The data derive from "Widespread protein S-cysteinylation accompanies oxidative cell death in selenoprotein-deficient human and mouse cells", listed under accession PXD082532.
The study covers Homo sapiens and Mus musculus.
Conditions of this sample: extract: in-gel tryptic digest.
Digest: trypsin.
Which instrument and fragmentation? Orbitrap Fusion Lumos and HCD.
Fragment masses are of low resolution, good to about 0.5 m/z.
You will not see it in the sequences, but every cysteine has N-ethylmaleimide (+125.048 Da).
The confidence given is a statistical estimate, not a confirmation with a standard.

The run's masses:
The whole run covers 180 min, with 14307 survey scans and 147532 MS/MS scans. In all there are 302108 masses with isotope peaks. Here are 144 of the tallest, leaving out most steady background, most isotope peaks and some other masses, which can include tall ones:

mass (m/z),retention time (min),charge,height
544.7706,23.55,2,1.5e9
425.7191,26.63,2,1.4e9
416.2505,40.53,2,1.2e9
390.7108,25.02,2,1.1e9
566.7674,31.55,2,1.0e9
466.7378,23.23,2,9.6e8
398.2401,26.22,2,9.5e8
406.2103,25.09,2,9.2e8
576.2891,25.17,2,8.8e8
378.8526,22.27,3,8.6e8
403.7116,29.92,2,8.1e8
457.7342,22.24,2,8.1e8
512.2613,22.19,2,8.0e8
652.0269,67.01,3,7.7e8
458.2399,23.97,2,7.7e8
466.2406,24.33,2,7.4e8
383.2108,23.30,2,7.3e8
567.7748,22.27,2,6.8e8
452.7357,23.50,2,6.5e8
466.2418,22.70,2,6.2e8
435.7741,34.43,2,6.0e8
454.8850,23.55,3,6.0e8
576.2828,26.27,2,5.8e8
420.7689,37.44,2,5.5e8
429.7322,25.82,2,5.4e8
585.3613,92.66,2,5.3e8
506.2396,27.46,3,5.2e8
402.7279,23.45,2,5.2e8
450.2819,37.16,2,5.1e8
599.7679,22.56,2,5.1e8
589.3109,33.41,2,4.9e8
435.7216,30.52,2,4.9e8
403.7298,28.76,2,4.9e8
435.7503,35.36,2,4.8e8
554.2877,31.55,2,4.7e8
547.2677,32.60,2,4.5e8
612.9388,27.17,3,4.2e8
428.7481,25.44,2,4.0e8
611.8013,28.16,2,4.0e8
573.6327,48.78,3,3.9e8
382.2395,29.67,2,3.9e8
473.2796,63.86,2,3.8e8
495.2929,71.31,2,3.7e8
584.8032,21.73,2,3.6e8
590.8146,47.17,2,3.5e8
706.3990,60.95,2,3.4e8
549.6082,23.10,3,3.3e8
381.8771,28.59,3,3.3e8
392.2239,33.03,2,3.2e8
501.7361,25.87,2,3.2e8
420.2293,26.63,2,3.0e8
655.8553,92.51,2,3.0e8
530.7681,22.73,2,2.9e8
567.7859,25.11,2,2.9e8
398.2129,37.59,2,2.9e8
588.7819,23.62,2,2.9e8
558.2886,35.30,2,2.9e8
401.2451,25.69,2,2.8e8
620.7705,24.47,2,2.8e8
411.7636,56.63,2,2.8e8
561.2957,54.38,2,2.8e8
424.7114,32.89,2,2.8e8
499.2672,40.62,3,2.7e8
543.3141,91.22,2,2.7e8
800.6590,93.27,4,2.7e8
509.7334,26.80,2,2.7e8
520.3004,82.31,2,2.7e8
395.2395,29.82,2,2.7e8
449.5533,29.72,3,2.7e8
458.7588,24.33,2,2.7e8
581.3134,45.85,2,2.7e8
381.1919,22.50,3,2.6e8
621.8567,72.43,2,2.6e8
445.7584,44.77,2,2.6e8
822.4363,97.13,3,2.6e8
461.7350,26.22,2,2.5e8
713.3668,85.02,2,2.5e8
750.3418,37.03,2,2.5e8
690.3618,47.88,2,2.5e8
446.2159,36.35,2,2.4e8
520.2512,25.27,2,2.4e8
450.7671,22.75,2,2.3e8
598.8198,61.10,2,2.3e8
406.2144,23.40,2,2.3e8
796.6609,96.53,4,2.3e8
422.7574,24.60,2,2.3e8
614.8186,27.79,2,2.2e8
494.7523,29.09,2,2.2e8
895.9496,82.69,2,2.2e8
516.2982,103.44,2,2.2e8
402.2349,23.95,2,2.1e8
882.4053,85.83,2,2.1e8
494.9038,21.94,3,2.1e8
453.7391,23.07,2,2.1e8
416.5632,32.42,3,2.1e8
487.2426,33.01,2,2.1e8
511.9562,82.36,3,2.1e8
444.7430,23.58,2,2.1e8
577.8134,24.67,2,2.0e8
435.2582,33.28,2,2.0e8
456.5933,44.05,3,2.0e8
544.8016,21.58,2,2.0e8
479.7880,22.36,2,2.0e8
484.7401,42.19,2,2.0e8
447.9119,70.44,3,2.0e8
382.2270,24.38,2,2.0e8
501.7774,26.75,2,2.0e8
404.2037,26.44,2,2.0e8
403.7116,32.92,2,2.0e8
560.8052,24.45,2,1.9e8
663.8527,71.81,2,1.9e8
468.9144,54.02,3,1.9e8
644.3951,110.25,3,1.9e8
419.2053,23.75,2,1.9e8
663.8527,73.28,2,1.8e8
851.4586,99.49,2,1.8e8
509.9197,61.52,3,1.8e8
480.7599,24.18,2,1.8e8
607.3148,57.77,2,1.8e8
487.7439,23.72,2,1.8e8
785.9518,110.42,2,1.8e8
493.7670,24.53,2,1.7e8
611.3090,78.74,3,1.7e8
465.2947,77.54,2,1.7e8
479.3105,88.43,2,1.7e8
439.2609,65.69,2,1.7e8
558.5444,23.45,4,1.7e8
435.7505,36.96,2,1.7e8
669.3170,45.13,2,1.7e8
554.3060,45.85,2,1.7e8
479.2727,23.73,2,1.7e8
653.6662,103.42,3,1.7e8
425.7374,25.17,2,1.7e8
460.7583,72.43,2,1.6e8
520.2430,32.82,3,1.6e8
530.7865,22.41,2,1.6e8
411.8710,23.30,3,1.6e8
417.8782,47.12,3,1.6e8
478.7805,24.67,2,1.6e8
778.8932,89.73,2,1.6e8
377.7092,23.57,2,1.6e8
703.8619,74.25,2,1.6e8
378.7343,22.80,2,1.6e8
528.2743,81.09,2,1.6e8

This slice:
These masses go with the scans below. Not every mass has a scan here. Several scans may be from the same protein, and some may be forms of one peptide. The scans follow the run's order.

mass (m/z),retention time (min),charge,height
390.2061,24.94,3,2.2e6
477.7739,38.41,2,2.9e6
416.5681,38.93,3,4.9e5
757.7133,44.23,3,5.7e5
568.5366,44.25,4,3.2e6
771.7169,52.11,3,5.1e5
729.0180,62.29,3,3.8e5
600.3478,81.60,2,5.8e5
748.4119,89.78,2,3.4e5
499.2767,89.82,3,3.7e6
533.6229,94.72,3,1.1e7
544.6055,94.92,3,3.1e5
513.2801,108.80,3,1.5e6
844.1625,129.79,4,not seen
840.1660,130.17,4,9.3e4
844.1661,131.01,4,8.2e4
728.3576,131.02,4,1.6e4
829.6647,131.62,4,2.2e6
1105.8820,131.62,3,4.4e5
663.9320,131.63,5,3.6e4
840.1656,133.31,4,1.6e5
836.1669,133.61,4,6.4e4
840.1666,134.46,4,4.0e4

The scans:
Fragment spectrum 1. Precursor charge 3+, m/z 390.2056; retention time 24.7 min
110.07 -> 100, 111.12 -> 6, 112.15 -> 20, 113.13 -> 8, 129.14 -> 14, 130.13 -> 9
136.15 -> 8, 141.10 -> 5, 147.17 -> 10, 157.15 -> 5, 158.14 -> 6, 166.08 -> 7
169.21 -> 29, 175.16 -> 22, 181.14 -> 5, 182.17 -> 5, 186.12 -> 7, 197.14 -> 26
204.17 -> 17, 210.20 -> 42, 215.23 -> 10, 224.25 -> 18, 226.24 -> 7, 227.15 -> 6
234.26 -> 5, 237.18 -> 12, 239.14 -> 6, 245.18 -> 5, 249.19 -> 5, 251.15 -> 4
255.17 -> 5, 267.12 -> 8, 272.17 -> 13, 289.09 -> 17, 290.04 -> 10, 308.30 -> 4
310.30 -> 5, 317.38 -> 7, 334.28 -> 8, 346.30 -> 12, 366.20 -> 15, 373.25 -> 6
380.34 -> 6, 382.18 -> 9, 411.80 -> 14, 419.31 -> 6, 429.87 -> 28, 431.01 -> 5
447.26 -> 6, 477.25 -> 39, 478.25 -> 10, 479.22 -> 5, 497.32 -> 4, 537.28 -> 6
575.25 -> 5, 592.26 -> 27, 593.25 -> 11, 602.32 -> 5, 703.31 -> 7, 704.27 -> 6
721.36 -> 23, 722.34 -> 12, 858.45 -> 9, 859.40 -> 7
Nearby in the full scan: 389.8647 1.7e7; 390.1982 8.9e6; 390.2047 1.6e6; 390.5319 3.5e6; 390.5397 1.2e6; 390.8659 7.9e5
Peak labels: none made
What it could be: no reliable match

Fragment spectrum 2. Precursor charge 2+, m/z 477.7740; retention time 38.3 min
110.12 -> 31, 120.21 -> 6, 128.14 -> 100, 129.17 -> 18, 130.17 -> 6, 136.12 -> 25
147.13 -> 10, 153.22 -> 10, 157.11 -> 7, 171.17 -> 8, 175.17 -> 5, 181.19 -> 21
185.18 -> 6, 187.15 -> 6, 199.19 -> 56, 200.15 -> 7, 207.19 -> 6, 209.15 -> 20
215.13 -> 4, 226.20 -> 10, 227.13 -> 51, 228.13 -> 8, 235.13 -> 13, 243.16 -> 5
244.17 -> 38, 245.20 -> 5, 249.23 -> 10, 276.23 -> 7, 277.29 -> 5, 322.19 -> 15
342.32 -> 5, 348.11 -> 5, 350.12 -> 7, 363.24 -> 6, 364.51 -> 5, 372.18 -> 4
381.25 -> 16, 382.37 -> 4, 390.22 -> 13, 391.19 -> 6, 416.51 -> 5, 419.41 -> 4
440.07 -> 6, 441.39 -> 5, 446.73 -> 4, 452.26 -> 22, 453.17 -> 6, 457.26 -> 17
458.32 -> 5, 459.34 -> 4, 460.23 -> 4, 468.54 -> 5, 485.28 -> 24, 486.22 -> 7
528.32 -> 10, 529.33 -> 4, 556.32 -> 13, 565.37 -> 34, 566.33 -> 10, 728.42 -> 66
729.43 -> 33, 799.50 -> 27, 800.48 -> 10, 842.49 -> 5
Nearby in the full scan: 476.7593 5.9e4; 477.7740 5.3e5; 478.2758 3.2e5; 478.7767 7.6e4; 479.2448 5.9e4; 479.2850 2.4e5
Peak labels: [(147.13, "y1 +K"), (244.17, "y2 +P"), (381.25, "y3 +H"), (452.26, "y4 +A"), (565.37, "y5 +I"), (728.42, "y6 +Y"), (799.50, "y7 +A"), (227.13, "b2 +[Acetyl]-LA"), (390.22, "b3 +Y"), (226.20, "y2-H2O"), (363.24, "y3-H2O"), (209.15, "b2-H2O"), (372.18, "b3-H2O"), (485.28, "b4-H2O"), (556.32, "b5-H2O"), (128.14, "a1"), (199.19, "a2"), (110.12, "imm H"), (136.12, "imm Y"), (382.37, "y3 13C"), (453.17, "y4 13C"), (486.22, "b4-H2O 13C"), (566.33, "y5 13C"), (729.43, "y6 13C"), (800.48, "y7 13C")]
What it could be:
- [Acetyl]-LAYIAHPK [80%]
Protein: Large ribosomal subunit protein eL29 (RPL29, P47914, Homo sapiens), if the peptide is right

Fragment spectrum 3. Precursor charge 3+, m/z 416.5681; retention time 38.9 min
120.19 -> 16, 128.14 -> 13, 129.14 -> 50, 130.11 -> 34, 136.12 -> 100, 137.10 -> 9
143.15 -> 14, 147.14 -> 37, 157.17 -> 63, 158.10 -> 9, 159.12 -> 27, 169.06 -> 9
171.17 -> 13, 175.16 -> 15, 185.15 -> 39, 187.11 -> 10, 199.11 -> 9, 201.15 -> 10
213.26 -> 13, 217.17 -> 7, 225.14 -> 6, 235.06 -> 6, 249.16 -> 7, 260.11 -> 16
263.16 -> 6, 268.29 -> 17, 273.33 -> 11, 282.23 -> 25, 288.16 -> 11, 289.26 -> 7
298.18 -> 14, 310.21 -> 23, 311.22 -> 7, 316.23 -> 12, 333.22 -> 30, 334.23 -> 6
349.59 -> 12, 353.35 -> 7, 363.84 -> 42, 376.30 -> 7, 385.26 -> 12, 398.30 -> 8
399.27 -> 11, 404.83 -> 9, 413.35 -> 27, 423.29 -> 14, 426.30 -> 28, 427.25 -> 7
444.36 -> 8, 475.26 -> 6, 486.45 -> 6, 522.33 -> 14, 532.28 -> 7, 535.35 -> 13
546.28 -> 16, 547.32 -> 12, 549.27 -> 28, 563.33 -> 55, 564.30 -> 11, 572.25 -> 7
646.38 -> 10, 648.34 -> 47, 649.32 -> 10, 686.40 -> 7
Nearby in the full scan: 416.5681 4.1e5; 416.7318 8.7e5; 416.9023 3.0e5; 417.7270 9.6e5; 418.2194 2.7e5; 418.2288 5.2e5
Peak labels: [(147.14, "y1 +K"), (310.21, "y2 +Y"), (423.29, "y3 +L"), (522.33, "y4 +V"), (199.11, "b1 +[Acetyl]-R"), (426.30, "b3 +LN"), (563.33, "b4 +H"), (282.23, "b4^2"), (363.84, "b5^2 +Y"), (413.35, "b6^2 +V"), (129.14, "y1-H2O"), (273.33, "b4-H2O^2"), (171.17, "a1"), (398.30, "a3"), (136.12, "imm Y"), (427.25, "b3 13C"), (564.30, "b4 13C")]
What it could be:
- [Acetyl]-RLNHYVLYK [85%]
Protein: 26S proteasome non-ATPase regulatory subunit 3 (PSMD3, O43242, Homo sapiens)

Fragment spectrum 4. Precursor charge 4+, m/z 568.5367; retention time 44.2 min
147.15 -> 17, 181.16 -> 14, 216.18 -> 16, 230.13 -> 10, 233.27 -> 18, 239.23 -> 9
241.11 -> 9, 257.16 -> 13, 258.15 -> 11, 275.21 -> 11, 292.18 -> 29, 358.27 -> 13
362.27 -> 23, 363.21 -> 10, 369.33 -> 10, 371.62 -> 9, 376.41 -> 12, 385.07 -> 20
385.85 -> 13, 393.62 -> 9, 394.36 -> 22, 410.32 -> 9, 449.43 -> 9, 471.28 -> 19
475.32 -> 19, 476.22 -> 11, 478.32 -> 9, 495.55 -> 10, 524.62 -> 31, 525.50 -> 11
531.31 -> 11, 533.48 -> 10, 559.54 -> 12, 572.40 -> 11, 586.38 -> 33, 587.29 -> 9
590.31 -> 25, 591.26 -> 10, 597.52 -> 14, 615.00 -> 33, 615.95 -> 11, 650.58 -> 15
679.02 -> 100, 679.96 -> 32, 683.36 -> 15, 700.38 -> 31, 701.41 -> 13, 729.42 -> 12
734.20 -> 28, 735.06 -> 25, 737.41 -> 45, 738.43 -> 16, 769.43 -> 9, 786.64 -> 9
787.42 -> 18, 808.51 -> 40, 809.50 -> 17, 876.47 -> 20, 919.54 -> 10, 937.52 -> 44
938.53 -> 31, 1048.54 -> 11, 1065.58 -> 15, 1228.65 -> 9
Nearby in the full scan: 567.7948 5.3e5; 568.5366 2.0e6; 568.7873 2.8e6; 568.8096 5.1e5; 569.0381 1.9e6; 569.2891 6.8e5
Peak labels: [(147.15, "y1 +K"), (275.21, "y2 +K"), (362.27, "y3 +S"), (475.32, "y4 +I"), (590.31, "y5 +D"), (737.41, "y6 +F"), (369.33, "y6^2"), (808.51, "y7 +A"), (937.52, "y8 +E"), (1065.58, "y9 +Q"), (533.48, "y9^2"), (1228.65, "y10 +Y"), (615.00, "y10^2"), (650.58, "y11^2 +A"), (679.02, "y12^2 +G"), (786.64, "y14^2 +SQ"), (524.62, "y14^3"), (257.16, "b2 +KQ"), (358.27, "b3 +T"), (471.28, "b4 +I"), (586.38, "b5 +D"), (700.38, "b6 +N"), (787.42, "b7 +S"), (394.36, "b7^2"), (572.40, "y5-H2O"), (919.54, "y8-H2O"), (1048.54, "y9-NH3"), (239.23, "b2-H2O"), (683.36, "b6-NH3"), (769.43, "b7-H2O"), (587.29, "b5 13C"), (591.26, "y5 13C"), (701.41, "b6 13C"), (738.43, "y6 13C"), (809.50, "y7 13C"), (938.53, "y8 13C")]
What it could be:
- KQTIDNSQGAYQEAFDISKK [99%]
Protein: 14-3-3 protein theta (YWHAQ, P27348, Homo sapiens)

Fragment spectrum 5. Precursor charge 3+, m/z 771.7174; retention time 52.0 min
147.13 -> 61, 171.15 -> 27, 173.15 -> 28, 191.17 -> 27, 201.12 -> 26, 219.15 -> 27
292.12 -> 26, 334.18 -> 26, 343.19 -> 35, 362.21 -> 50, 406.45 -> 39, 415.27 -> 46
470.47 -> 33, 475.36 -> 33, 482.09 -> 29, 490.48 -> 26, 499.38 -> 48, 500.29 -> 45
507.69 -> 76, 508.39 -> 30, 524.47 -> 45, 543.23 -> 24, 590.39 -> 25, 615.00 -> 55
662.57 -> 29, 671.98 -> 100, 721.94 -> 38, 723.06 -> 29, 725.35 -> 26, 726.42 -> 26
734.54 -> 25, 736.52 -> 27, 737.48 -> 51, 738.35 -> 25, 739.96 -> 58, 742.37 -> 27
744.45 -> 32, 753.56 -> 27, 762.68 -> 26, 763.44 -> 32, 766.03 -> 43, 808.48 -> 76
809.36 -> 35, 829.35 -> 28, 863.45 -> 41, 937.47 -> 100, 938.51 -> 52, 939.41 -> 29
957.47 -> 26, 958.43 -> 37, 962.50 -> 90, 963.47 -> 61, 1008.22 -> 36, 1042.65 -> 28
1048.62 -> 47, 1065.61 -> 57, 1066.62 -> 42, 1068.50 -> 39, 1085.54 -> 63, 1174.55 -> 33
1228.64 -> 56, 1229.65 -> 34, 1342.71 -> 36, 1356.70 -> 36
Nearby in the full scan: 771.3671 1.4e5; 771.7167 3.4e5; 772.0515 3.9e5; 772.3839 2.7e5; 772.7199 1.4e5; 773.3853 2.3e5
Relative to scan 4, this peptide measures about 42.01 Da heavier. The peaks in common include that scan's y4, y5, y6, y7, y8, y9, y10 and y10^2. Moved by the same mass, divided by the ion's charge: scan 4's b6 to 742.37, b7 to 829.35, b7^2 to 415.27.
Peak labels: [(147.13, "y1 +K"), (362.21, "y3 +SK"), (475.36, "y4 +I"), (590.39, "y5 +D"), (737.48, "y6 +F"), (808.48, "y7 +A"), (937.47, "y8 +E"), (1065.61, "y9 +Q"), (1228.64, "y10 +Y"), (615.00, "y10^2"), (1356.70, "y12 +GA"), (1008.22, "y18^2"), (171.15, "b1 +[Acetyl]-K"), (742.37, "b6"), (829.35, "b7 +S"), (415.27, "b7^2"), (507.69, "b9^2 +QG"), (1085.54, "b10 +A"), (543.23, "b10^2"), (753.56, "b13^2 +YQE"), (725.35, "b6-NH3"), (957.47, "b8 or y17^2"), (766.03, "prec-H2O^3"), (738.35, "y6 13C"), (809.36, "y7 13C"), (938.51, "y8 13C"), (1066.62, "y9 13C"), (1229.65, "y10 13C")]
What it could be:
- [Acetyl]-KQTIDNSQGAYQEAFDISKK [90%]
Protein: 14-3-3 protein theta (YWHAQ, P27348, Homo sapiens)

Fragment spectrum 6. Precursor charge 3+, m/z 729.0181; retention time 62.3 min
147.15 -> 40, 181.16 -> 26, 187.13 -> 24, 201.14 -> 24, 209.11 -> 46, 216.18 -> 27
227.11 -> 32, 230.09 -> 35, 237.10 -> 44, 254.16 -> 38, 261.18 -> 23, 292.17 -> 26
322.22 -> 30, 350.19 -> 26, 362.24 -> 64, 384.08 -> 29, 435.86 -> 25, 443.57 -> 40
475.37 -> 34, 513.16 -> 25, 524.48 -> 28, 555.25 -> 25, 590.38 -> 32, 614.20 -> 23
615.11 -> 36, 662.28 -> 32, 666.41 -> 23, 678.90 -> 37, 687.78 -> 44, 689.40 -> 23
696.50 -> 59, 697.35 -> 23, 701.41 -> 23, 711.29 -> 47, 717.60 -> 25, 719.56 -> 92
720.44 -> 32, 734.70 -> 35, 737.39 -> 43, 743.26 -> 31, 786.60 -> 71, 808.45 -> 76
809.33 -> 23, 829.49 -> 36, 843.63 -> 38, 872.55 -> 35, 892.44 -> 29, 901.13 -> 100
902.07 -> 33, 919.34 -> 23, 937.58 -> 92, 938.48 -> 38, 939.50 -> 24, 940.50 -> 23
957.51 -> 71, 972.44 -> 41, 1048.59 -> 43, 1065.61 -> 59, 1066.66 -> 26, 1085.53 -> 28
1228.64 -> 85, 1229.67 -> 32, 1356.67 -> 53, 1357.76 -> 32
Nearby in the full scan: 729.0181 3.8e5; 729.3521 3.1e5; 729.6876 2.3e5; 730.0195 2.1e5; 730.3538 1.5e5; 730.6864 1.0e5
Relative to scan 5, the neutral mass is about 128.10 Da lighter. The peaks in common include that scan's y5, y6, y7, y8, y9, y10, y10^2 and y12. Shifted by that mass, divided by the ion's charge: that scan's b6 to 614.20 (b5 here), b7 to 701.41 (b6 here), b13^2 to 689.40 (b12^2 here).
Peak labels: [(147.15, "y1 +K"), (362.24, "y3 +SK"), (475.37, "y4 +I"), (590.38, "y5 +D"), (737.39, "y6 +F"), (808.45, "y7 +A"), (937.58, "y8 +E"), (1065.61, "y9 +Q"), (1228.64, "y10 +Y"), (615.11, "y10^2"), (1356.67, "y12 +GA"), (678.90, "y12^2"), (743.26, "y13^2 +Q"), (786.60, "y14^2 +S"), (843.63, "y15^2 +N"), (901.13, "y16^2 +D"), (614.20, "b5"), (701.41, "b6 +S"), (829.49, "b7 +Q"), (689.40, "b12^2"), (524.48, "y9-H2O^2"), (254.16, "b2-H2O"), (957.51, "y17^2 or b9"), (809.33, "y7 13C"), (938.48, "y8 13C"), (1066.66, "y9 13C"), (1229.67, "y10 13C"), (1357.76, "y12 13C")]
What it could be:
- [Acetyl]-QTIDNSQGAYQEAFDISKK [70%]
Protein: 14-3-3 protein theta (YWHAQ, P27348, Homo sapiens), if the peptide is right

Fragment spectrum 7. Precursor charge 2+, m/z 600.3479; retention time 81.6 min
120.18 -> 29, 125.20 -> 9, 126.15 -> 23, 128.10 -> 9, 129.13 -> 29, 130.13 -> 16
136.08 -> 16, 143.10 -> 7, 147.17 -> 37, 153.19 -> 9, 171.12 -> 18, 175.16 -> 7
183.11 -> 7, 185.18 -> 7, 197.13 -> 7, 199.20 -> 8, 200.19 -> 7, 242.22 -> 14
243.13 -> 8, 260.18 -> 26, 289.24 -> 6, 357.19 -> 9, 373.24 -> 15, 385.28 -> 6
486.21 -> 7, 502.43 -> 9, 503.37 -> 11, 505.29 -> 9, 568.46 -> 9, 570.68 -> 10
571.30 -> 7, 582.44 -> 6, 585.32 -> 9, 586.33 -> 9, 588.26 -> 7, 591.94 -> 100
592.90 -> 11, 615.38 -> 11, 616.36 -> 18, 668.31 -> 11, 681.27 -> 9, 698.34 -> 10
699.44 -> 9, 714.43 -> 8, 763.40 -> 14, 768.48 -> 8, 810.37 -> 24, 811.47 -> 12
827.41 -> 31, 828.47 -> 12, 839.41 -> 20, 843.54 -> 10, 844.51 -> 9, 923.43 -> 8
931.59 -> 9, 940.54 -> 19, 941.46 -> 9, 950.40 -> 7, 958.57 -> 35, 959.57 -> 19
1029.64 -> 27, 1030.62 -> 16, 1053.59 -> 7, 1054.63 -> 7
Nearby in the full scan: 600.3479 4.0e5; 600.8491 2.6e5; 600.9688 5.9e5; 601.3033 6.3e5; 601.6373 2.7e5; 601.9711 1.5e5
Peak labels: [(147.17, "y1 +K"), (260.18, "y2 +L"), (486.21, "y4 +PE"), (714.43, "b6"), (940.54, "b8 +PE"), (129.13, "y1-H2O"), (242.22, "y2-H2O"), (568.46, "b5-H2O"), (923.43, "b8-NH3"), (941.46, "b8 13C")]
What it could be:
- ELTLEKPELK [65%]
Protein: Spectrin beta chain, non-erythrocytic 2 (SPTBN2, O15020, Homo sapiens), if the peptide is right

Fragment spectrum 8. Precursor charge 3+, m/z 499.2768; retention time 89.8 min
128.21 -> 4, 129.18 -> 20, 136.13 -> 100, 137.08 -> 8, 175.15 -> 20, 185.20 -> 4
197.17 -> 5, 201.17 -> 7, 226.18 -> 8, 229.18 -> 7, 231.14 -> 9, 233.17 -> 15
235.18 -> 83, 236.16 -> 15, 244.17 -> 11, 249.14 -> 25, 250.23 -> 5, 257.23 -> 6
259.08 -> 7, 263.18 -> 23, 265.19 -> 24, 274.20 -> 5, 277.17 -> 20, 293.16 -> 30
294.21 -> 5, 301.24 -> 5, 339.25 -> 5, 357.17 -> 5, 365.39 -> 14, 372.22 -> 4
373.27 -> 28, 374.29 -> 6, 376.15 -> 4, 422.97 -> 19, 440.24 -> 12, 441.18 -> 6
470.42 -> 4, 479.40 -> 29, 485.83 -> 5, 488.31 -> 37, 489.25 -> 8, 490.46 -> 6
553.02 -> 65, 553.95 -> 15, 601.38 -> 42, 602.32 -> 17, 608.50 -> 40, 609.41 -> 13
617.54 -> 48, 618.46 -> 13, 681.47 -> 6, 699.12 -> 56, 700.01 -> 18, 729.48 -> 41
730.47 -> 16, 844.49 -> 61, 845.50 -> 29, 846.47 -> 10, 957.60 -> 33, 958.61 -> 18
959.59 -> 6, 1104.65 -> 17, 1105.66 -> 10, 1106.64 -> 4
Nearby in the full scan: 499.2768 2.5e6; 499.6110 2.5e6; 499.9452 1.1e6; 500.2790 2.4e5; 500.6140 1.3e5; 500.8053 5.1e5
Peak labels: [(175.15, "y1 +R"), (274.20, "y2 +V"), (373.27, "y3 +V"), (488.31, "y4 +D"), (601.38, "y5 +L"), (301.24, "y5^2"), (729.48, "y6 +K"), (365.39, "y6^2"), (244.17, "y6^3"), (844.49, "y7 +D"), (422.97, "y7^2"), (957.60, "y8 +L"), (479.40, "y8^2"), (1104.65, "y9 +F"), (553.02, "y9^2"), (617.54, "y10^2 +E"), (699.12, "y11^2 +Y"), (263.18, "b2 +VY"), (257.23, "y2-NH3"), (608.50, "y10-H2O^2"), (235.18, "a2"), (136.13, "imm Y"), (489.25, "y4 13C"), (602.32, "y5 13C"), (730.47, "y6 13C"), (845.50, "y7 13C"), (958.61, "y8 13C"), (1105.66, "y9 13C")]
What it could be:
- VYEFLDKLDVVR [99%]
Protein: 26S proteasome non-ATPase regulatory subunit 3 (PSMD3, O43242, Homo sapiens)

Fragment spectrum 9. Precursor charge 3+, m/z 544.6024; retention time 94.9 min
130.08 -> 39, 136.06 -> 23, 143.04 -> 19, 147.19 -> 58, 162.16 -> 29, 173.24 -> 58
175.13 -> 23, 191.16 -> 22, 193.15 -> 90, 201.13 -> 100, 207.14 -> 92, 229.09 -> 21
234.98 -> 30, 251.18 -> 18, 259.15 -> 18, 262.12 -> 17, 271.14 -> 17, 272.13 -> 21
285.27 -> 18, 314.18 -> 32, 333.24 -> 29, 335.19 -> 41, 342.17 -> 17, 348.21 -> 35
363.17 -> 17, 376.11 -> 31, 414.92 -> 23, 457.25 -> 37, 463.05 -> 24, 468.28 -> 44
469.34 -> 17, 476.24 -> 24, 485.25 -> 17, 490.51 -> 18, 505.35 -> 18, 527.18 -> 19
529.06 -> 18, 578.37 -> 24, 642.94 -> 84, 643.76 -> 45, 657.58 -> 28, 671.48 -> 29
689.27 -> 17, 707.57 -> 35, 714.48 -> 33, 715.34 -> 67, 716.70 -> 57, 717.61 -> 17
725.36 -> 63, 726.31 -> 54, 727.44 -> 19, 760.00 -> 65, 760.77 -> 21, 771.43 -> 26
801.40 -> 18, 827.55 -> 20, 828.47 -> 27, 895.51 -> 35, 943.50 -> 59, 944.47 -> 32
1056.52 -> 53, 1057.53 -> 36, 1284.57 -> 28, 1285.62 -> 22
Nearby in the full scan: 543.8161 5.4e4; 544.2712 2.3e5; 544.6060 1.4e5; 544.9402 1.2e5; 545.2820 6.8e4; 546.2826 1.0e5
Peak labels: [(147.19, "y1 +K"), (333.24, "y3 +SV"), (578.37, "y5 +NM"), (715.34, "y6 +H"), (828.47, "y7 +I"), (414.92, "y7^2"), (943.50, "y8 +D"), (1056.52, "y9 +L"), (529.06, "y9^2"), (1284.57, "y10 +C"), (642.94, "y10^2"), (716.70, "y11^2 +F"), (760.00, "y12^2 +S"), (201.13, "b2 +IS"), (348.21, "b3 +F"), (689.27, "b5 +CL"), (229.09, "y2-NH3"), (173.24, "a2"), (944.47, "y8 13C"), (1057.53, "y9 13C"), (1285.62, "y10 13C")]
What it could be:
- ISFCLDIHNMSVK [99%]
Protein: 26S proteasome non-ATPase regulatory subunit 3 (PSMD3, O43242, Homo sapiens)

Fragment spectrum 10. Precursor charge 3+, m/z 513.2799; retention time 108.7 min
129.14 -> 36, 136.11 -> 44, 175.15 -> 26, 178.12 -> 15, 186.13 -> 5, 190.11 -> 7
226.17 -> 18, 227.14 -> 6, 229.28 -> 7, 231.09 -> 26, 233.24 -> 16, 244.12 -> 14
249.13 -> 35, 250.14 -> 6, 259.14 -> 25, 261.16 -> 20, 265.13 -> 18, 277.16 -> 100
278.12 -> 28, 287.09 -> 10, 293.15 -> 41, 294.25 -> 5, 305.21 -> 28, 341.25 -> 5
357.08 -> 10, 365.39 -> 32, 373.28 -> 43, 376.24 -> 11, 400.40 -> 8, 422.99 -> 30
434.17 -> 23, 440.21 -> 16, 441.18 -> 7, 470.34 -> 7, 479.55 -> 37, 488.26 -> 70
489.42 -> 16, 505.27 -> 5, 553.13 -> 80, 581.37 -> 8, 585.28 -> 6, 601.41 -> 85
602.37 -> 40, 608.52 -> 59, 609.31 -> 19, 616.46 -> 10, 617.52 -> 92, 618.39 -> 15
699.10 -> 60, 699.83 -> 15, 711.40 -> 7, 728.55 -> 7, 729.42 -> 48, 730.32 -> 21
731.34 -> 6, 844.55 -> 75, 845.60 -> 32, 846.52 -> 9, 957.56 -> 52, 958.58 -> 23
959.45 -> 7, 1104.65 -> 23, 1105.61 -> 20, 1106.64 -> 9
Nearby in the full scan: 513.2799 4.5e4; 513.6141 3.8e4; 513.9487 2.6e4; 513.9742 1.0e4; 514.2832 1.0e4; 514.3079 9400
Against scan 8, this peptide measures about 42.01 Da heavier. Recurring here: scan 8's y7, y7^2, y8, y8^2, y9, y9^2, y10^2 and y11^2. Shifted by that mass: scan 8's b2 to 305.21.
Peak labels: [(175.15, "y1 +R"), (373.28, "y3 +VV"), (488.26, "y4 +D"), (601.41, "y5 +L"), (729.42, "y6 +K"), (365.39, "y6^2"), (244.12, "y6^3"), (844.55, "y7 +D"), (422.99, "y7^2"), (957.56, "y8 +L"), (479.55, "y8^2"), (1104.65, "y9 +F"), (553.13, "y9^2"), (617.52, "y10^2 +E"), (699.10, "y11^2 +Y"), (305.21, "b2 +[Acetyl]-VY"), (434.17, "b3 +E"), (581.37, "b4 +F"), (711.40, "y6-H2O"), (287.09, "b2-H2O"), (277.16, "a2"), (136.11, "imm Y"), (489.42, "y4 13C"), (602.37, "y5 13C"), (730.32, "y6 13C"), (845.60, "y7 13C"), (958.58, "y8 13C"), (1105.61, "y9 13C")]
What it could be:
- [Acetyl]-VYEFLDKLDVVR [80%]
Protein: 26S proteasome non-ATPase regulatory subunit 3 (PSMD3, O43242, Homo sapiens), if the peptide is right

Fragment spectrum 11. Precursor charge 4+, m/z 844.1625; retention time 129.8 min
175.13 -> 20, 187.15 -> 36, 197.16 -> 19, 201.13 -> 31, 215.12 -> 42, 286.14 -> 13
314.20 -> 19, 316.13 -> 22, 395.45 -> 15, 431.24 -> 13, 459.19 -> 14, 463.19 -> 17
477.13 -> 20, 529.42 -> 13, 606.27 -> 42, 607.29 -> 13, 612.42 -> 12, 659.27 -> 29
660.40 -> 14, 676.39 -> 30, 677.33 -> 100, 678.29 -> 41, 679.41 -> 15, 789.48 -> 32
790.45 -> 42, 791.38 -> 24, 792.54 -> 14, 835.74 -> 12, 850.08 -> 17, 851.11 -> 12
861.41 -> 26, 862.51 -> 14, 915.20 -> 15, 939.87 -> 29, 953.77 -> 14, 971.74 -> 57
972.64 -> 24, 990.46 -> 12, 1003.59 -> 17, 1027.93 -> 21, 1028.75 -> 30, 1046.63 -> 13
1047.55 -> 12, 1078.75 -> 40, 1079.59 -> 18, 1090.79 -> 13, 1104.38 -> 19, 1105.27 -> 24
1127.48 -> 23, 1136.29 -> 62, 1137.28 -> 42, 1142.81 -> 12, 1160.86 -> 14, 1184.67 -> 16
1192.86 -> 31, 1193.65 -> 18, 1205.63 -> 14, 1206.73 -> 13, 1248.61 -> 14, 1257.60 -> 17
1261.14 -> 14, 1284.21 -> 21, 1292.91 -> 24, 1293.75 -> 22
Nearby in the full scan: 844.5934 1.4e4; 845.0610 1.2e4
Peak labels: [(175.13, "y1 +R"), (201.13, "y3^2 +LL"), (529.42, "y4 +Q"), (676.39, "y5 +M[Oxidation]"), (789.48, "y6 +I"), (395.45, "y6^2"), (1003.59, "y8 +TL"), (1090.79, "y9 +S"), (1205.63, "y10 +D"), (850.08, "y14^2"), (971.74, "y16^2 +NE"), (1027.93, "y17^2 +L"), (1078.75, "y18^2 +T"), (1136.29, "y19^2 +D"), (1192.86, "y20^2 +L"), (1257.60, "y21^2 +E"), (1292.91, "y22^2 +A"), (215.12, "b2 +[Acetyl]-TA"), (477.13, "b4 +FD"), (606.27, "b5 +E"), (677.33, "b6 +A"), (790.45, "b7 +I"), (861.41, "b8 +A"), (990.46, "b9 +E"), (1142.81, "b20^2"), (197.16, "b2-H2O"), (459.19, "b4-H2O"), (187.15, "a2"), (659.27, "b6-H2O or y5-NH3"), (607.29, "b5 13C"), (678.29, "b6 13C"), (791.38, "b7 13C"), (862.51, "b8 13C"), (1206.73, "y10 13C")]
What it could be:
- [Acetyl]-TAFDEAIAELDTLNEDSYKDSTLIM[Oxidation]QLLR [80%]
Protein: 14-3-3 protein theta (YWHAQ, P27348, Homo sapiens), if the peptide is right

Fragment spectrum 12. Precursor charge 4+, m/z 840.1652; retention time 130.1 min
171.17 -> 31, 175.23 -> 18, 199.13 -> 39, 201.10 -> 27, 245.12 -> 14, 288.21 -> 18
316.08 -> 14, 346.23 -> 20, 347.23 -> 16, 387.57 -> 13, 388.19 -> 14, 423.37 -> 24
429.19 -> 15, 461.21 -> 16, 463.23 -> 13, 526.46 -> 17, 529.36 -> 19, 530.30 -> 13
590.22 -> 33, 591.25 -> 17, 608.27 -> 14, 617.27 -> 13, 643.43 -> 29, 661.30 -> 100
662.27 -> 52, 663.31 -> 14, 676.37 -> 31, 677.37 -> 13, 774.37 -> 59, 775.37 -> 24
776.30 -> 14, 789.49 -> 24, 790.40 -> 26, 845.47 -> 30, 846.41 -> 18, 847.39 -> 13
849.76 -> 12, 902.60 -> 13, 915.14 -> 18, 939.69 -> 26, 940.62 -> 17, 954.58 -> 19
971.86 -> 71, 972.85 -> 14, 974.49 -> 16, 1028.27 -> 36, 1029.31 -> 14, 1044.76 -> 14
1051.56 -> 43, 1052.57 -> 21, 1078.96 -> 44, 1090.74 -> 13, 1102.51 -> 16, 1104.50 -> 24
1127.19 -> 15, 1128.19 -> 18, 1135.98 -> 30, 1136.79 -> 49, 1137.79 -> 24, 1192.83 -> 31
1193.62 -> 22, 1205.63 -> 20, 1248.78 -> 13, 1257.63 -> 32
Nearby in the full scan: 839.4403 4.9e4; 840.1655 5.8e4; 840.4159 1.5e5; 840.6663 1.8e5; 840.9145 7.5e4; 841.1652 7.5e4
Peak labels: [(175.23, "y1 +R"), (288.21, "y2 +L"), (529.36, "y4 +QL"), (676.37, "y5 +M[Oxidation]"), (789.49, "y6 +I"), (902.60, "y7 +L"), (1090.74, "y9 +ST"), (1205.63, "y10 +D"), (971.86, "y16^2"), (1028.27, "y17^2 +L"), (1078.96, "y18^2 +T"), (1135.98, "y19^2 +D"), (1192.83, "y20^2 +L"), (199.13, "b2 +[Delta:H(2)C(2)]-TA"), (346.23, "b3 +F"), (461.21, "b4 +D"), (590.22, "b5 +E"), (661.30, "b6 +A"), (774.37, "b7 +I"), (845.47, "b8 +A"), (974.49, "b9 +E"), (1127.19, "y19-H2O^2"), (171.17, "a2"), (662.27, "b6 13C"), (677.37, "y5 13C"), (775.37, "b7 13C"), (846.41, "b8 13C")]
What it could be:
- [Delta:H(2)C(2)]-TAFDEAIAELDTLNEDSYKDSTLIM[Oxidation]QLLR [85%]
Protein: 14-3-3 protein theta (YWHAQ, P27348, Homo sapiens)

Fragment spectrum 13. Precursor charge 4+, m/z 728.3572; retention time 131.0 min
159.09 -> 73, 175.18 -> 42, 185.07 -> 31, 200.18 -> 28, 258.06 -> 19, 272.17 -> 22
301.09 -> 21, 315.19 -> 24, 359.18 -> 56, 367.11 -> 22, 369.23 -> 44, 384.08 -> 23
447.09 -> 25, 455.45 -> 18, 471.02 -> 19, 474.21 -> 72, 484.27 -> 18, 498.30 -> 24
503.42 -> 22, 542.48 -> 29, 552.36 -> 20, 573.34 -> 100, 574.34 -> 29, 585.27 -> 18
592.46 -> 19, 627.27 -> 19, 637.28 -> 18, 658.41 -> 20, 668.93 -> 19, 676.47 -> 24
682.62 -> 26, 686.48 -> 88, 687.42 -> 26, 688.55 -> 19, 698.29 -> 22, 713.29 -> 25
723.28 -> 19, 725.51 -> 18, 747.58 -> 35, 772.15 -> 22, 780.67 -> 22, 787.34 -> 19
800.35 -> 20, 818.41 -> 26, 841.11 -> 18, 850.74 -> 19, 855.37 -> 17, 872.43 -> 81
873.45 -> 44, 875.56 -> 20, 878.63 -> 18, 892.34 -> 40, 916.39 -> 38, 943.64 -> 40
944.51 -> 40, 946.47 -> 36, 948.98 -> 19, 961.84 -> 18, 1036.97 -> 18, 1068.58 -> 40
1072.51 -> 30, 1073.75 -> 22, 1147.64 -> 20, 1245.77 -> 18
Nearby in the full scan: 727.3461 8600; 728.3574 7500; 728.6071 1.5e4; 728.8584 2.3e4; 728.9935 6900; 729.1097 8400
Peak labels: [(175.18, "y1 +R"), (359.18, "y3 +AL"), (474.21, "y4 +D"), (573.34, "y5 +V"), (686.48, "y6 +L"), (872.43, "y7 +W"), (943.64, "y8 +A"), (1072.51, "y9 +E"), (185.07, "b2 +LA"), (384.08, "b4 +QA"), (818.41, "b8"), (946.47, "b9 +Q"), (637.28, "b7-H2O"), (800.35, "b8-H2O"), (159.09, "imm W"), (574.34, "y5 13C"), (687.42, "y6 13C"), (873.45, "y7 13C")]
What it could be:
- LAQAASLYQFQADANDMEAWLVDALR [99%]
Protein: Spectrin beta chain, non-erythrocytic 2 (SPTBN2, O15020, Homo sapiens)

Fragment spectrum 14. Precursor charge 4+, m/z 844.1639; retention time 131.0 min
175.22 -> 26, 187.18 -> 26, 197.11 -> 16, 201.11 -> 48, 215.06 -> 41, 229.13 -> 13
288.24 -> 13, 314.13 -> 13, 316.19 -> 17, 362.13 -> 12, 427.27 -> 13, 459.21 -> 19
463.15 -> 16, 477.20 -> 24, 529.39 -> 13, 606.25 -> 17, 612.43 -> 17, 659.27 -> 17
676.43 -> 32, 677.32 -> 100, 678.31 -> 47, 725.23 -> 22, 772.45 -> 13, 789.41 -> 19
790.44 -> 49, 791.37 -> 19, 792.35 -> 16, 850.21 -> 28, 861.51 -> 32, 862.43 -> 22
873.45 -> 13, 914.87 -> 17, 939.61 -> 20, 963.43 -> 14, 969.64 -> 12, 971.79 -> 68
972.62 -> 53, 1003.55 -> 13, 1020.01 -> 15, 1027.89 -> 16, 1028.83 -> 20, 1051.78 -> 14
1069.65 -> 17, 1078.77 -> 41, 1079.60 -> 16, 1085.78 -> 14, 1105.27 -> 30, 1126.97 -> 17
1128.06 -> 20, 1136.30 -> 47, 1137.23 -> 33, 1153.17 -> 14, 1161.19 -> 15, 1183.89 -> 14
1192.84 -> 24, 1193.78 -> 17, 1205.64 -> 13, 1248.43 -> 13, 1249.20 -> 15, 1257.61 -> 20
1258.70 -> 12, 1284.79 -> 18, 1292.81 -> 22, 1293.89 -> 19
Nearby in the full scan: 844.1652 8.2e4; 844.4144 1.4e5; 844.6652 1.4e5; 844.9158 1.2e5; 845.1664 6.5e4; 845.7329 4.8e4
Compared with scan 12, the neutral mass is about 15.99 Da heavier. Recurring here: scan 12's y4, y5, y6, y10, y16^2, y18^2, y19^2 and y20^2. Moved by the same mass: scan 12's b2 to 215.06, b3 to 362.13, b4 to 477.20, b5 to 606.25, b6 to 677.32.
Peak labels: [(175.22, "y1 +R"), (288.24, "y2 +L"), (201.11, "y3^2 +L"), (529.39, "y4 +Q"), (676.43, "y5 +M[Oxidation]"), (789.41, "y6 +I"), (1003.55, "y8 +TL"), (1205.64, "y10 +DS"), (850.21, "y14^2"), (971.79, "y16^2 +NE"), (1078.77, "y18^2 +TL"), (1136.30, "y19^2 +D"), (1192.84, "y20^2 +L"), (1292.81, "y22^2 +AE"), (215.06, "b2 +[Acetyl]-TA"), (362.13, "b3 +F"), (477.20, "b4 +D"), (606.25, "b5 +E"), (677.32, "b6 +A"), (790.44, "b7 +I"), (861.51, "b8 +A"), (939.61, "b17^2"), (197.11, "b2-H2O"), (459.21, "b4-H2O"), (659.27, "b6-H2O"), (187.18, "a2"), (772.45, "y6-NH3 or b7-H2O"), (678.31, "b6 13C"), (791.37, "b7 13C"), (862.43, "b8 13C")]
What it could be:
- [Acetyl]-TAFDEAIAELDTLNEDSYKDSTLIM[Oxidation]QLLR [85%]
Protein: 14-3-3 protein theta (YWHAQ, P27348, Homo sapiens)

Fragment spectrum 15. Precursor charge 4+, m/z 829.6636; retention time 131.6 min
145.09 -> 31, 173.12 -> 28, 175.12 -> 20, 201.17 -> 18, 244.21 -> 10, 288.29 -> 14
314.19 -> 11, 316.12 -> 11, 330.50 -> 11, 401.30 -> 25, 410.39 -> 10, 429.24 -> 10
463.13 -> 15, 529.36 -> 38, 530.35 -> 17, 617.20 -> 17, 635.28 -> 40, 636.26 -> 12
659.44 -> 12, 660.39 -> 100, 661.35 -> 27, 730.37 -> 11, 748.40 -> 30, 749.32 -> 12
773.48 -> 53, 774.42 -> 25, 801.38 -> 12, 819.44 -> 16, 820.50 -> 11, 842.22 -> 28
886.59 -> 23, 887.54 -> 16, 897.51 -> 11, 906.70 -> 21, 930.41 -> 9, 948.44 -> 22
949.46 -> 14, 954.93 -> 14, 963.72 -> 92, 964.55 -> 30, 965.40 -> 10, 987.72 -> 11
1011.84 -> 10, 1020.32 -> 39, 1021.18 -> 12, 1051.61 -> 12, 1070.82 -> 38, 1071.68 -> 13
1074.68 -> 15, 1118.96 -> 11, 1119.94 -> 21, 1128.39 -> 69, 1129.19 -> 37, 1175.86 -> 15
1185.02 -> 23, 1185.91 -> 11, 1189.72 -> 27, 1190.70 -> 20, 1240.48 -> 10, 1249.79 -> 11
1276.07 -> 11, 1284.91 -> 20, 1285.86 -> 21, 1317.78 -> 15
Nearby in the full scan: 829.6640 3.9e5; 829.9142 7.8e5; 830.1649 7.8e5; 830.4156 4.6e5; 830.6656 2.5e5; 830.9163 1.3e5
Against scan 12, the neutral mass is about 42.01 Da lighter. Shared peaks include scan 12's y1, y2 and y4.
Peak labels: [(175.12, "y1 +R"), (288.29, "y2 +L"), (401.30, "y3 +L"), (201.17, "y3^2"), (529.36, "y4 +Q"), (660.39, "y5 +M"), (773.48, "y6 +I"), (886.59, "y7 +L"), (987.72, "y8 +T"), (1074.68, "y9 +S"), (1189.72, "y10 +D"), (1317.78, "y11 +K"), (659.44, "y11^2"), (842.22, "y14^2 +DSY"), (906.70, "y15^2 +E"), (963.72, "y16^2 +N"), (1020.32, "y17^2 +L"), (1070.82, "y18^2 +T"), (1128.39, "y19^2 +D"), (1284.91, "y22^2 +AEL"), (173.12, "b2 +TA"), (635.28, "b6"), (748.40, "b7 +I"), (819.44, "b8 +A"), (948.44, "b9 +E"), (897.51, "y15-H2O^2"), (617.20, "b6-H2O"), (730.37, "b7-H2O"), (801.38, "b8-H2O"), (930.41, "b9-H2O"), (145.09, "a2"), (530.35, "y4 13C"), (636.26, "b6 13C"), (661.35, "y5 13C"), (749.32, "b7 13C"), (774.42, "y6 13C"), (887.54, "y7 13C"), (949.46, "b9 13C"), (1190.70, "y10 13C")]
What it could be:
- TAFDEAIAELDTLNEDSYKDSTLIMQLLR [99%]
Protein: 14-3-3 protein theta (YWHAQ, P27348, Homo sapiens)

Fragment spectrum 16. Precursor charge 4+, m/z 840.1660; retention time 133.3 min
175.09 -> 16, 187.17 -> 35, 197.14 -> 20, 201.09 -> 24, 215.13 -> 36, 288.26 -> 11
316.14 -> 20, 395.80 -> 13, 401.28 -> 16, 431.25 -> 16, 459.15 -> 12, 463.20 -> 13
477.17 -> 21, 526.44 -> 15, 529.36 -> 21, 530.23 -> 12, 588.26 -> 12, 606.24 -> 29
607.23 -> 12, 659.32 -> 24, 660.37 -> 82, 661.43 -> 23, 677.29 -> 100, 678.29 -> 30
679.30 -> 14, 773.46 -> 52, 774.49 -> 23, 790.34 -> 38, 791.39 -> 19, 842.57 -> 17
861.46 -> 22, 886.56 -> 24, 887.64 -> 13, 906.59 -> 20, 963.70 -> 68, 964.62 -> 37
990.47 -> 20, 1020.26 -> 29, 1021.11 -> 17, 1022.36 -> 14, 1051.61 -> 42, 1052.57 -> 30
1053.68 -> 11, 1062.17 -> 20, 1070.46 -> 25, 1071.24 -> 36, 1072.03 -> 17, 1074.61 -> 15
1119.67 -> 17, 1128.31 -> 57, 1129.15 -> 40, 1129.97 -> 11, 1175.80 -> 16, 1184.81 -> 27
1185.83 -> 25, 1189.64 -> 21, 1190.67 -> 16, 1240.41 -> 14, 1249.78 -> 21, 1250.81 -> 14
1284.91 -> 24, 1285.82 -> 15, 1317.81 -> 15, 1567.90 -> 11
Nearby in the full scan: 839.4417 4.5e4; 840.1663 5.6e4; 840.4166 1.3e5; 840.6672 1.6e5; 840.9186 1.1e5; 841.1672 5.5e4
Against scan 14, the neutral mass is about 15.99 Da lighter. Recurring here: that scan's b4, b5, b6, b7, b8, y1, y2 and y4. Shifted by that mass, divided by the ion's charge: scan 14's y5 to 660.37, y6 to 773.46, y10 to 1189.64, y16^2 to 963.70, y18^2 to 1070.46.
Peak labels: [(175.09, "y1 +R"), (288.26, "y2 +L"), (401.28, "y3 +L"), (529.36, "y4 +Q"), (660.37, "y5 +M"), (773.46, "y6 +I"), (886.56, "y7 +L"), (1074.61, "y9 +ST"), (1189.64, "y10 +D"), (1317.81, "y11 +K"), (1567.90, "y13 +SY"), (906.59, "y15^2 +ED"), (963.70, "y16^2 +N"), (1020.26, "y17^2 +L"), (1070.46, "y18^2 +T"), (1128.31, "y19^2 +D"), (1184.81, "y20^2 +L"), (1284.91, "y22^2 +AE"), (215.13, "b2 +[Acetyl]-TA"), (477.17, "b4 +FD"), (606.24, "b5 +E"), (677.29, "b6 +A"), (790.34, "b7 +I"), (395.80, "b7^2"), (861.46, "b8 +A"), (990.47, "b9 +E"), (1175.80, "y20-H2O^2"), (197.14, "b2-H2O"), (459.15, "b4-H2O"), (588.26, "b5-H2O"), (187.17, "a2"), (659.32, "b6-H2O or y11^2"), (607.23, "b5 13C"), (661.43, "y5 13C"), (678.29, "b6 13C"), (774.49, "y6 13C"), (791.39, "b7 13C"), (887.64, "y7 13C"), (1190.67, "y10 13C")]
What it could be:
- [Acetyl]-TAFDEAIAELDTLNEDSYKDSTLIMQLLR [80%]
Protein: 14-3-3 protein theta (YWHAQ, P27348, Homo sapiens), if the peptide is right

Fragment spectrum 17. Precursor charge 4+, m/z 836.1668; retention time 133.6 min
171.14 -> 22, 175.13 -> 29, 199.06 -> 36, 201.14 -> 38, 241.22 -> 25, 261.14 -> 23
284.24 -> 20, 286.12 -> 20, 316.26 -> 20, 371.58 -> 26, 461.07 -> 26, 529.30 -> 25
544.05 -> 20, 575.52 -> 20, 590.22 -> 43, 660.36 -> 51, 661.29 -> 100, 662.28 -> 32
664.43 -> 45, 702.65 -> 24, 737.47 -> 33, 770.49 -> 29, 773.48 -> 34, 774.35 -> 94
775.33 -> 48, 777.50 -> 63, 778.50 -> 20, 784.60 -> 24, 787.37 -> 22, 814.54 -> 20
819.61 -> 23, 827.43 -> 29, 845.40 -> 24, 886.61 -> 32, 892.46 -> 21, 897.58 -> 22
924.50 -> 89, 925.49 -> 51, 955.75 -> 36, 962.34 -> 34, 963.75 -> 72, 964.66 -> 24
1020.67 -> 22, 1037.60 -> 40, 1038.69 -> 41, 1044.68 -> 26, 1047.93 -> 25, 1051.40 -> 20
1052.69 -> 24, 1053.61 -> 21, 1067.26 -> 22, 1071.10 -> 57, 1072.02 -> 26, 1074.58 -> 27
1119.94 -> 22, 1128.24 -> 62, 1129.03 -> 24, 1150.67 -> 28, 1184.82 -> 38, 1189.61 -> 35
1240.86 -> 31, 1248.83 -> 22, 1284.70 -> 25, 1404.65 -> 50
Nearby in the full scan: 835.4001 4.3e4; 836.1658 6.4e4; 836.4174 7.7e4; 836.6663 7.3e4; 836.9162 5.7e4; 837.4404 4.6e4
Relative to scan 12, this peptide measures about 15.99 Da lighter. Shared peaks include that scan's b2, b4, b5, b6, b7, b8, y1 and y4. Shifted by that mass: that scan's y5 to 660.36, y6 to 773.48, y7 to 886.61, y9 to 1074.58, y10 to 1189.61.
Peak labels: [(175.13, "y1 +R"), (201.14, "y3^2 +LL"), (529.30, "y4 +Q"), (660.36, "y5 +M"), (773.48, "y6 +I"), (886.61, "y7 +L"), (1074.58, "y9 +ST"), (1189.61, "y10 +D"), (784.60, "y13^2 +SYK"), (963.75, "y16^2 +NED"), (1128.24, "y19^2 +DTL"), (1184.82, "y20^2 +L"), (1284.70, "y22^2 +AE"), (199.06, "b2 +[Delta:H(2)C(2)]-TA"), (461.07, "b4 +FD"), (590.22, "b5 +E"), (661.29, "b6 +A"), (774.35, "b7 +I"), (845.40, "b8 +A"), (897.58, "y15-H2O^2"), (171.14, "a2"), (662.28, "b6 13C"), (775.33, "b7 13C")]
What it could be:
- [Delta:H(2)C(2)]-TAFDEAIAELDTLNEDSYKDSTLIMQLLR [80%]
Protein: 14-3-3 protein theta (YWHAQ, P27348, Homo sapiens), if the peptide is right

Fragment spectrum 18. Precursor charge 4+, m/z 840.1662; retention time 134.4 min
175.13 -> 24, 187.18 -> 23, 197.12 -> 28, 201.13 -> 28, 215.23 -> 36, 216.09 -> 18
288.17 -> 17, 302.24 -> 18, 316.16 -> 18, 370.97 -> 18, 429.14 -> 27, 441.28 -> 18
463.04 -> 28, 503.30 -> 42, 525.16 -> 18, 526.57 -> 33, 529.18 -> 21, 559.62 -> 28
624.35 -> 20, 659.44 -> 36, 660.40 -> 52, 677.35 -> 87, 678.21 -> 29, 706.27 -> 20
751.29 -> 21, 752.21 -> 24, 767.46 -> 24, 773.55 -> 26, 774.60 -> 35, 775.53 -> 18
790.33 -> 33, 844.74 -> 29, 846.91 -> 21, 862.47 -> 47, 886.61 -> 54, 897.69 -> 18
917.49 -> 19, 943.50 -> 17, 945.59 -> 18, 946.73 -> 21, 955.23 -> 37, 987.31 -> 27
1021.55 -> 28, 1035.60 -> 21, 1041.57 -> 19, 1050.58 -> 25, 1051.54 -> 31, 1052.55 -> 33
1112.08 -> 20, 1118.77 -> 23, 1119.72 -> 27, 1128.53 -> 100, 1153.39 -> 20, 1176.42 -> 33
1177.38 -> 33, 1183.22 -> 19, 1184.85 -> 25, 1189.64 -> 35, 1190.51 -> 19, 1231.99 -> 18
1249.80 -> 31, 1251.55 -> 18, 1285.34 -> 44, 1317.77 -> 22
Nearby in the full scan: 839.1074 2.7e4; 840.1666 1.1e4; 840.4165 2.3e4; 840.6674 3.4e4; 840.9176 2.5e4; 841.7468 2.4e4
Relative to scan 14, the neutral mass is about 15.99 Da lighter. Recurring here: scan 14's b2, b6, y1, y2 and y3^2. Moved by the same mass, divided by the ion's charge: scan 14's y5 to 660.40, y6 to 773.55, y10 to 1189.64, y19^2 to 1128.53, y20^2 to 1184.85.
Peak labels: [(175.13, "y1 +R"), (288.17, "y2 +L"), (201.13, "y3^2 +L"), (660.40, "y5 +MQ"), (773.55, "y6 +I"), (886.61, "y7 +L"), (1189.64, "y10 +DST"), (1317.77, "y11 +K"), (659.44, "y11^2"), (1128.53, "y19^2"), (1184.85, "y20^2 +L"), (215.23, "b2 +[Acetyl]-TA"), (677.35, "b6"), (197.12, "b2-H2O"), (187.18, "a2"), (790.33, "b7 or y20^3"), (678.21, "b6 13C"), (1190.51, "y10 13C")]
What it could be:
- [Acetyl]-TAFDEAIAELDTLNEDSYKDSTLIMQLLR [85%]
Protein: 14-3-3 protein theta (YWHAQ, P27348, Homo sapiens)

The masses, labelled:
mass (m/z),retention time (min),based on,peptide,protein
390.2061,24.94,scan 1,unassigned,-
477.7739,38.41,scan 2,[Acetyl]-LAYIAHPK (uncertain),"RPL29, if the peptide is right"
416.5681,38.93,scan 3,[Acetyl]-RLNHYVLYK,PSMD3
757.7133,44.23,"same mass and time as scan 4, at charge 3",KQTIDNSQGAYQEAFDISKK,YWHAQ
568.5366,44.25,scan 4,KQTIDNSQGAYQEAFDISKK,YWHAQ
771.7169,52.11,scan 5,[Acetyl]-KQTIDNSQGAYQEAFDISKK,YWHAQ
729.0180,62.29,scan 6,[Acetyl]-QTIDNSQGAYQEAFDISKK (uncertain),"YWHAQ, if the peptide is right"
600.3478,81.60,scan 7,ELTLEKPELK (uncertain),"SPTBN2, if the peptide is right"
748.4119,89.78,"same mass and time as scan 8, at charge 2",VYEFLDKLDVVR,PSMD3
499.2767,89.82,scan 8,VYEFLDKLDVVR,PSMD3
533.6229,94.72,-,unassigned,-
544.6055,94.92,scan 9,ISFCLDIHNMSVK,PSMD3
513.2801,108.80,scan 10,[Acetyl]-VYEFLDKLDVVR (uncertain),"PSMD3, if the peptide is right"
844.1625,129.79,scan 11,[Acetyl]-TAFDEAIAELDTLNEDSYKDSTLIM[Oxidation]QLLR (uncertain),"YWHAQ, if the peptide is right"
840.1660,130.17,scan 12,[Delta:H(2)C(2)]-TAFDEAIAELDTLNEDSYKDSTLIM[Oxidation]QLLR,YWHAQ
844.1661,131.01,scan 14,[Acetyl]-TAFDEAIAELDTLNEDSYKDSTLIM[Oxidation]QLLR,YWHAQ
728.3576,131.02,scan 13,LAQAASLYQFQADANDMEAWLVDALR,SPTBN2
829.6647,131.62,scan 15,TAFDEAIAELDTLNEDSYKDSTLIMQLLR,YWHAQ
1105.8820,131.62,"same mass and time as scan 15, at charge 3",TAFDEAIAELDTLNEDSYKDSTLIMQLLR,YWHAQ
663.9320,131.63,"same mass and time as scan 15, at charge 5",TAFDEAIAELDTLNEDSYKDSTLIMQLLR,YWHAQ
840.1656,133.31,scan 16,[Acetyl]-TAFDEAIAELDTLNEDSYKDSTLIMQLLR (uncertain),"YWHAQ, if the peptide is right"
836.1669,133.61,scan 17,[Delta:H(2)C(2)]-TAFDEAIAELDTLNEDSYKDSTLIMQLLR (uncertain),"YWHAQ, if the peptide is right"
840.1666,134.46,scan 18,[Acetyl]-TAFDEAIAELDTLNEDSYKDSTLIMQLLR,YWHAQ

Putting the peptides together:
- Scans 3, 8 and 9: 3 peptides of 26S proteasome non-ATPase regulatory subunit 3 (PSMD3, O43242, Homo sapiens). These scans cover residues 107-115, 217-228 and 480-492 of its 534 residues. Scan 10 may belong here too.
- Scans 4, 5, 12, 14, 15 and 18: 2 peptides of 14-3-3 protein theta (YWHAQ, P27348, Homo sapiens). These scans cover residues 139-158 and 194-222 of its 245 residues. Scans 6, 11, 16 and 17 may belong here too.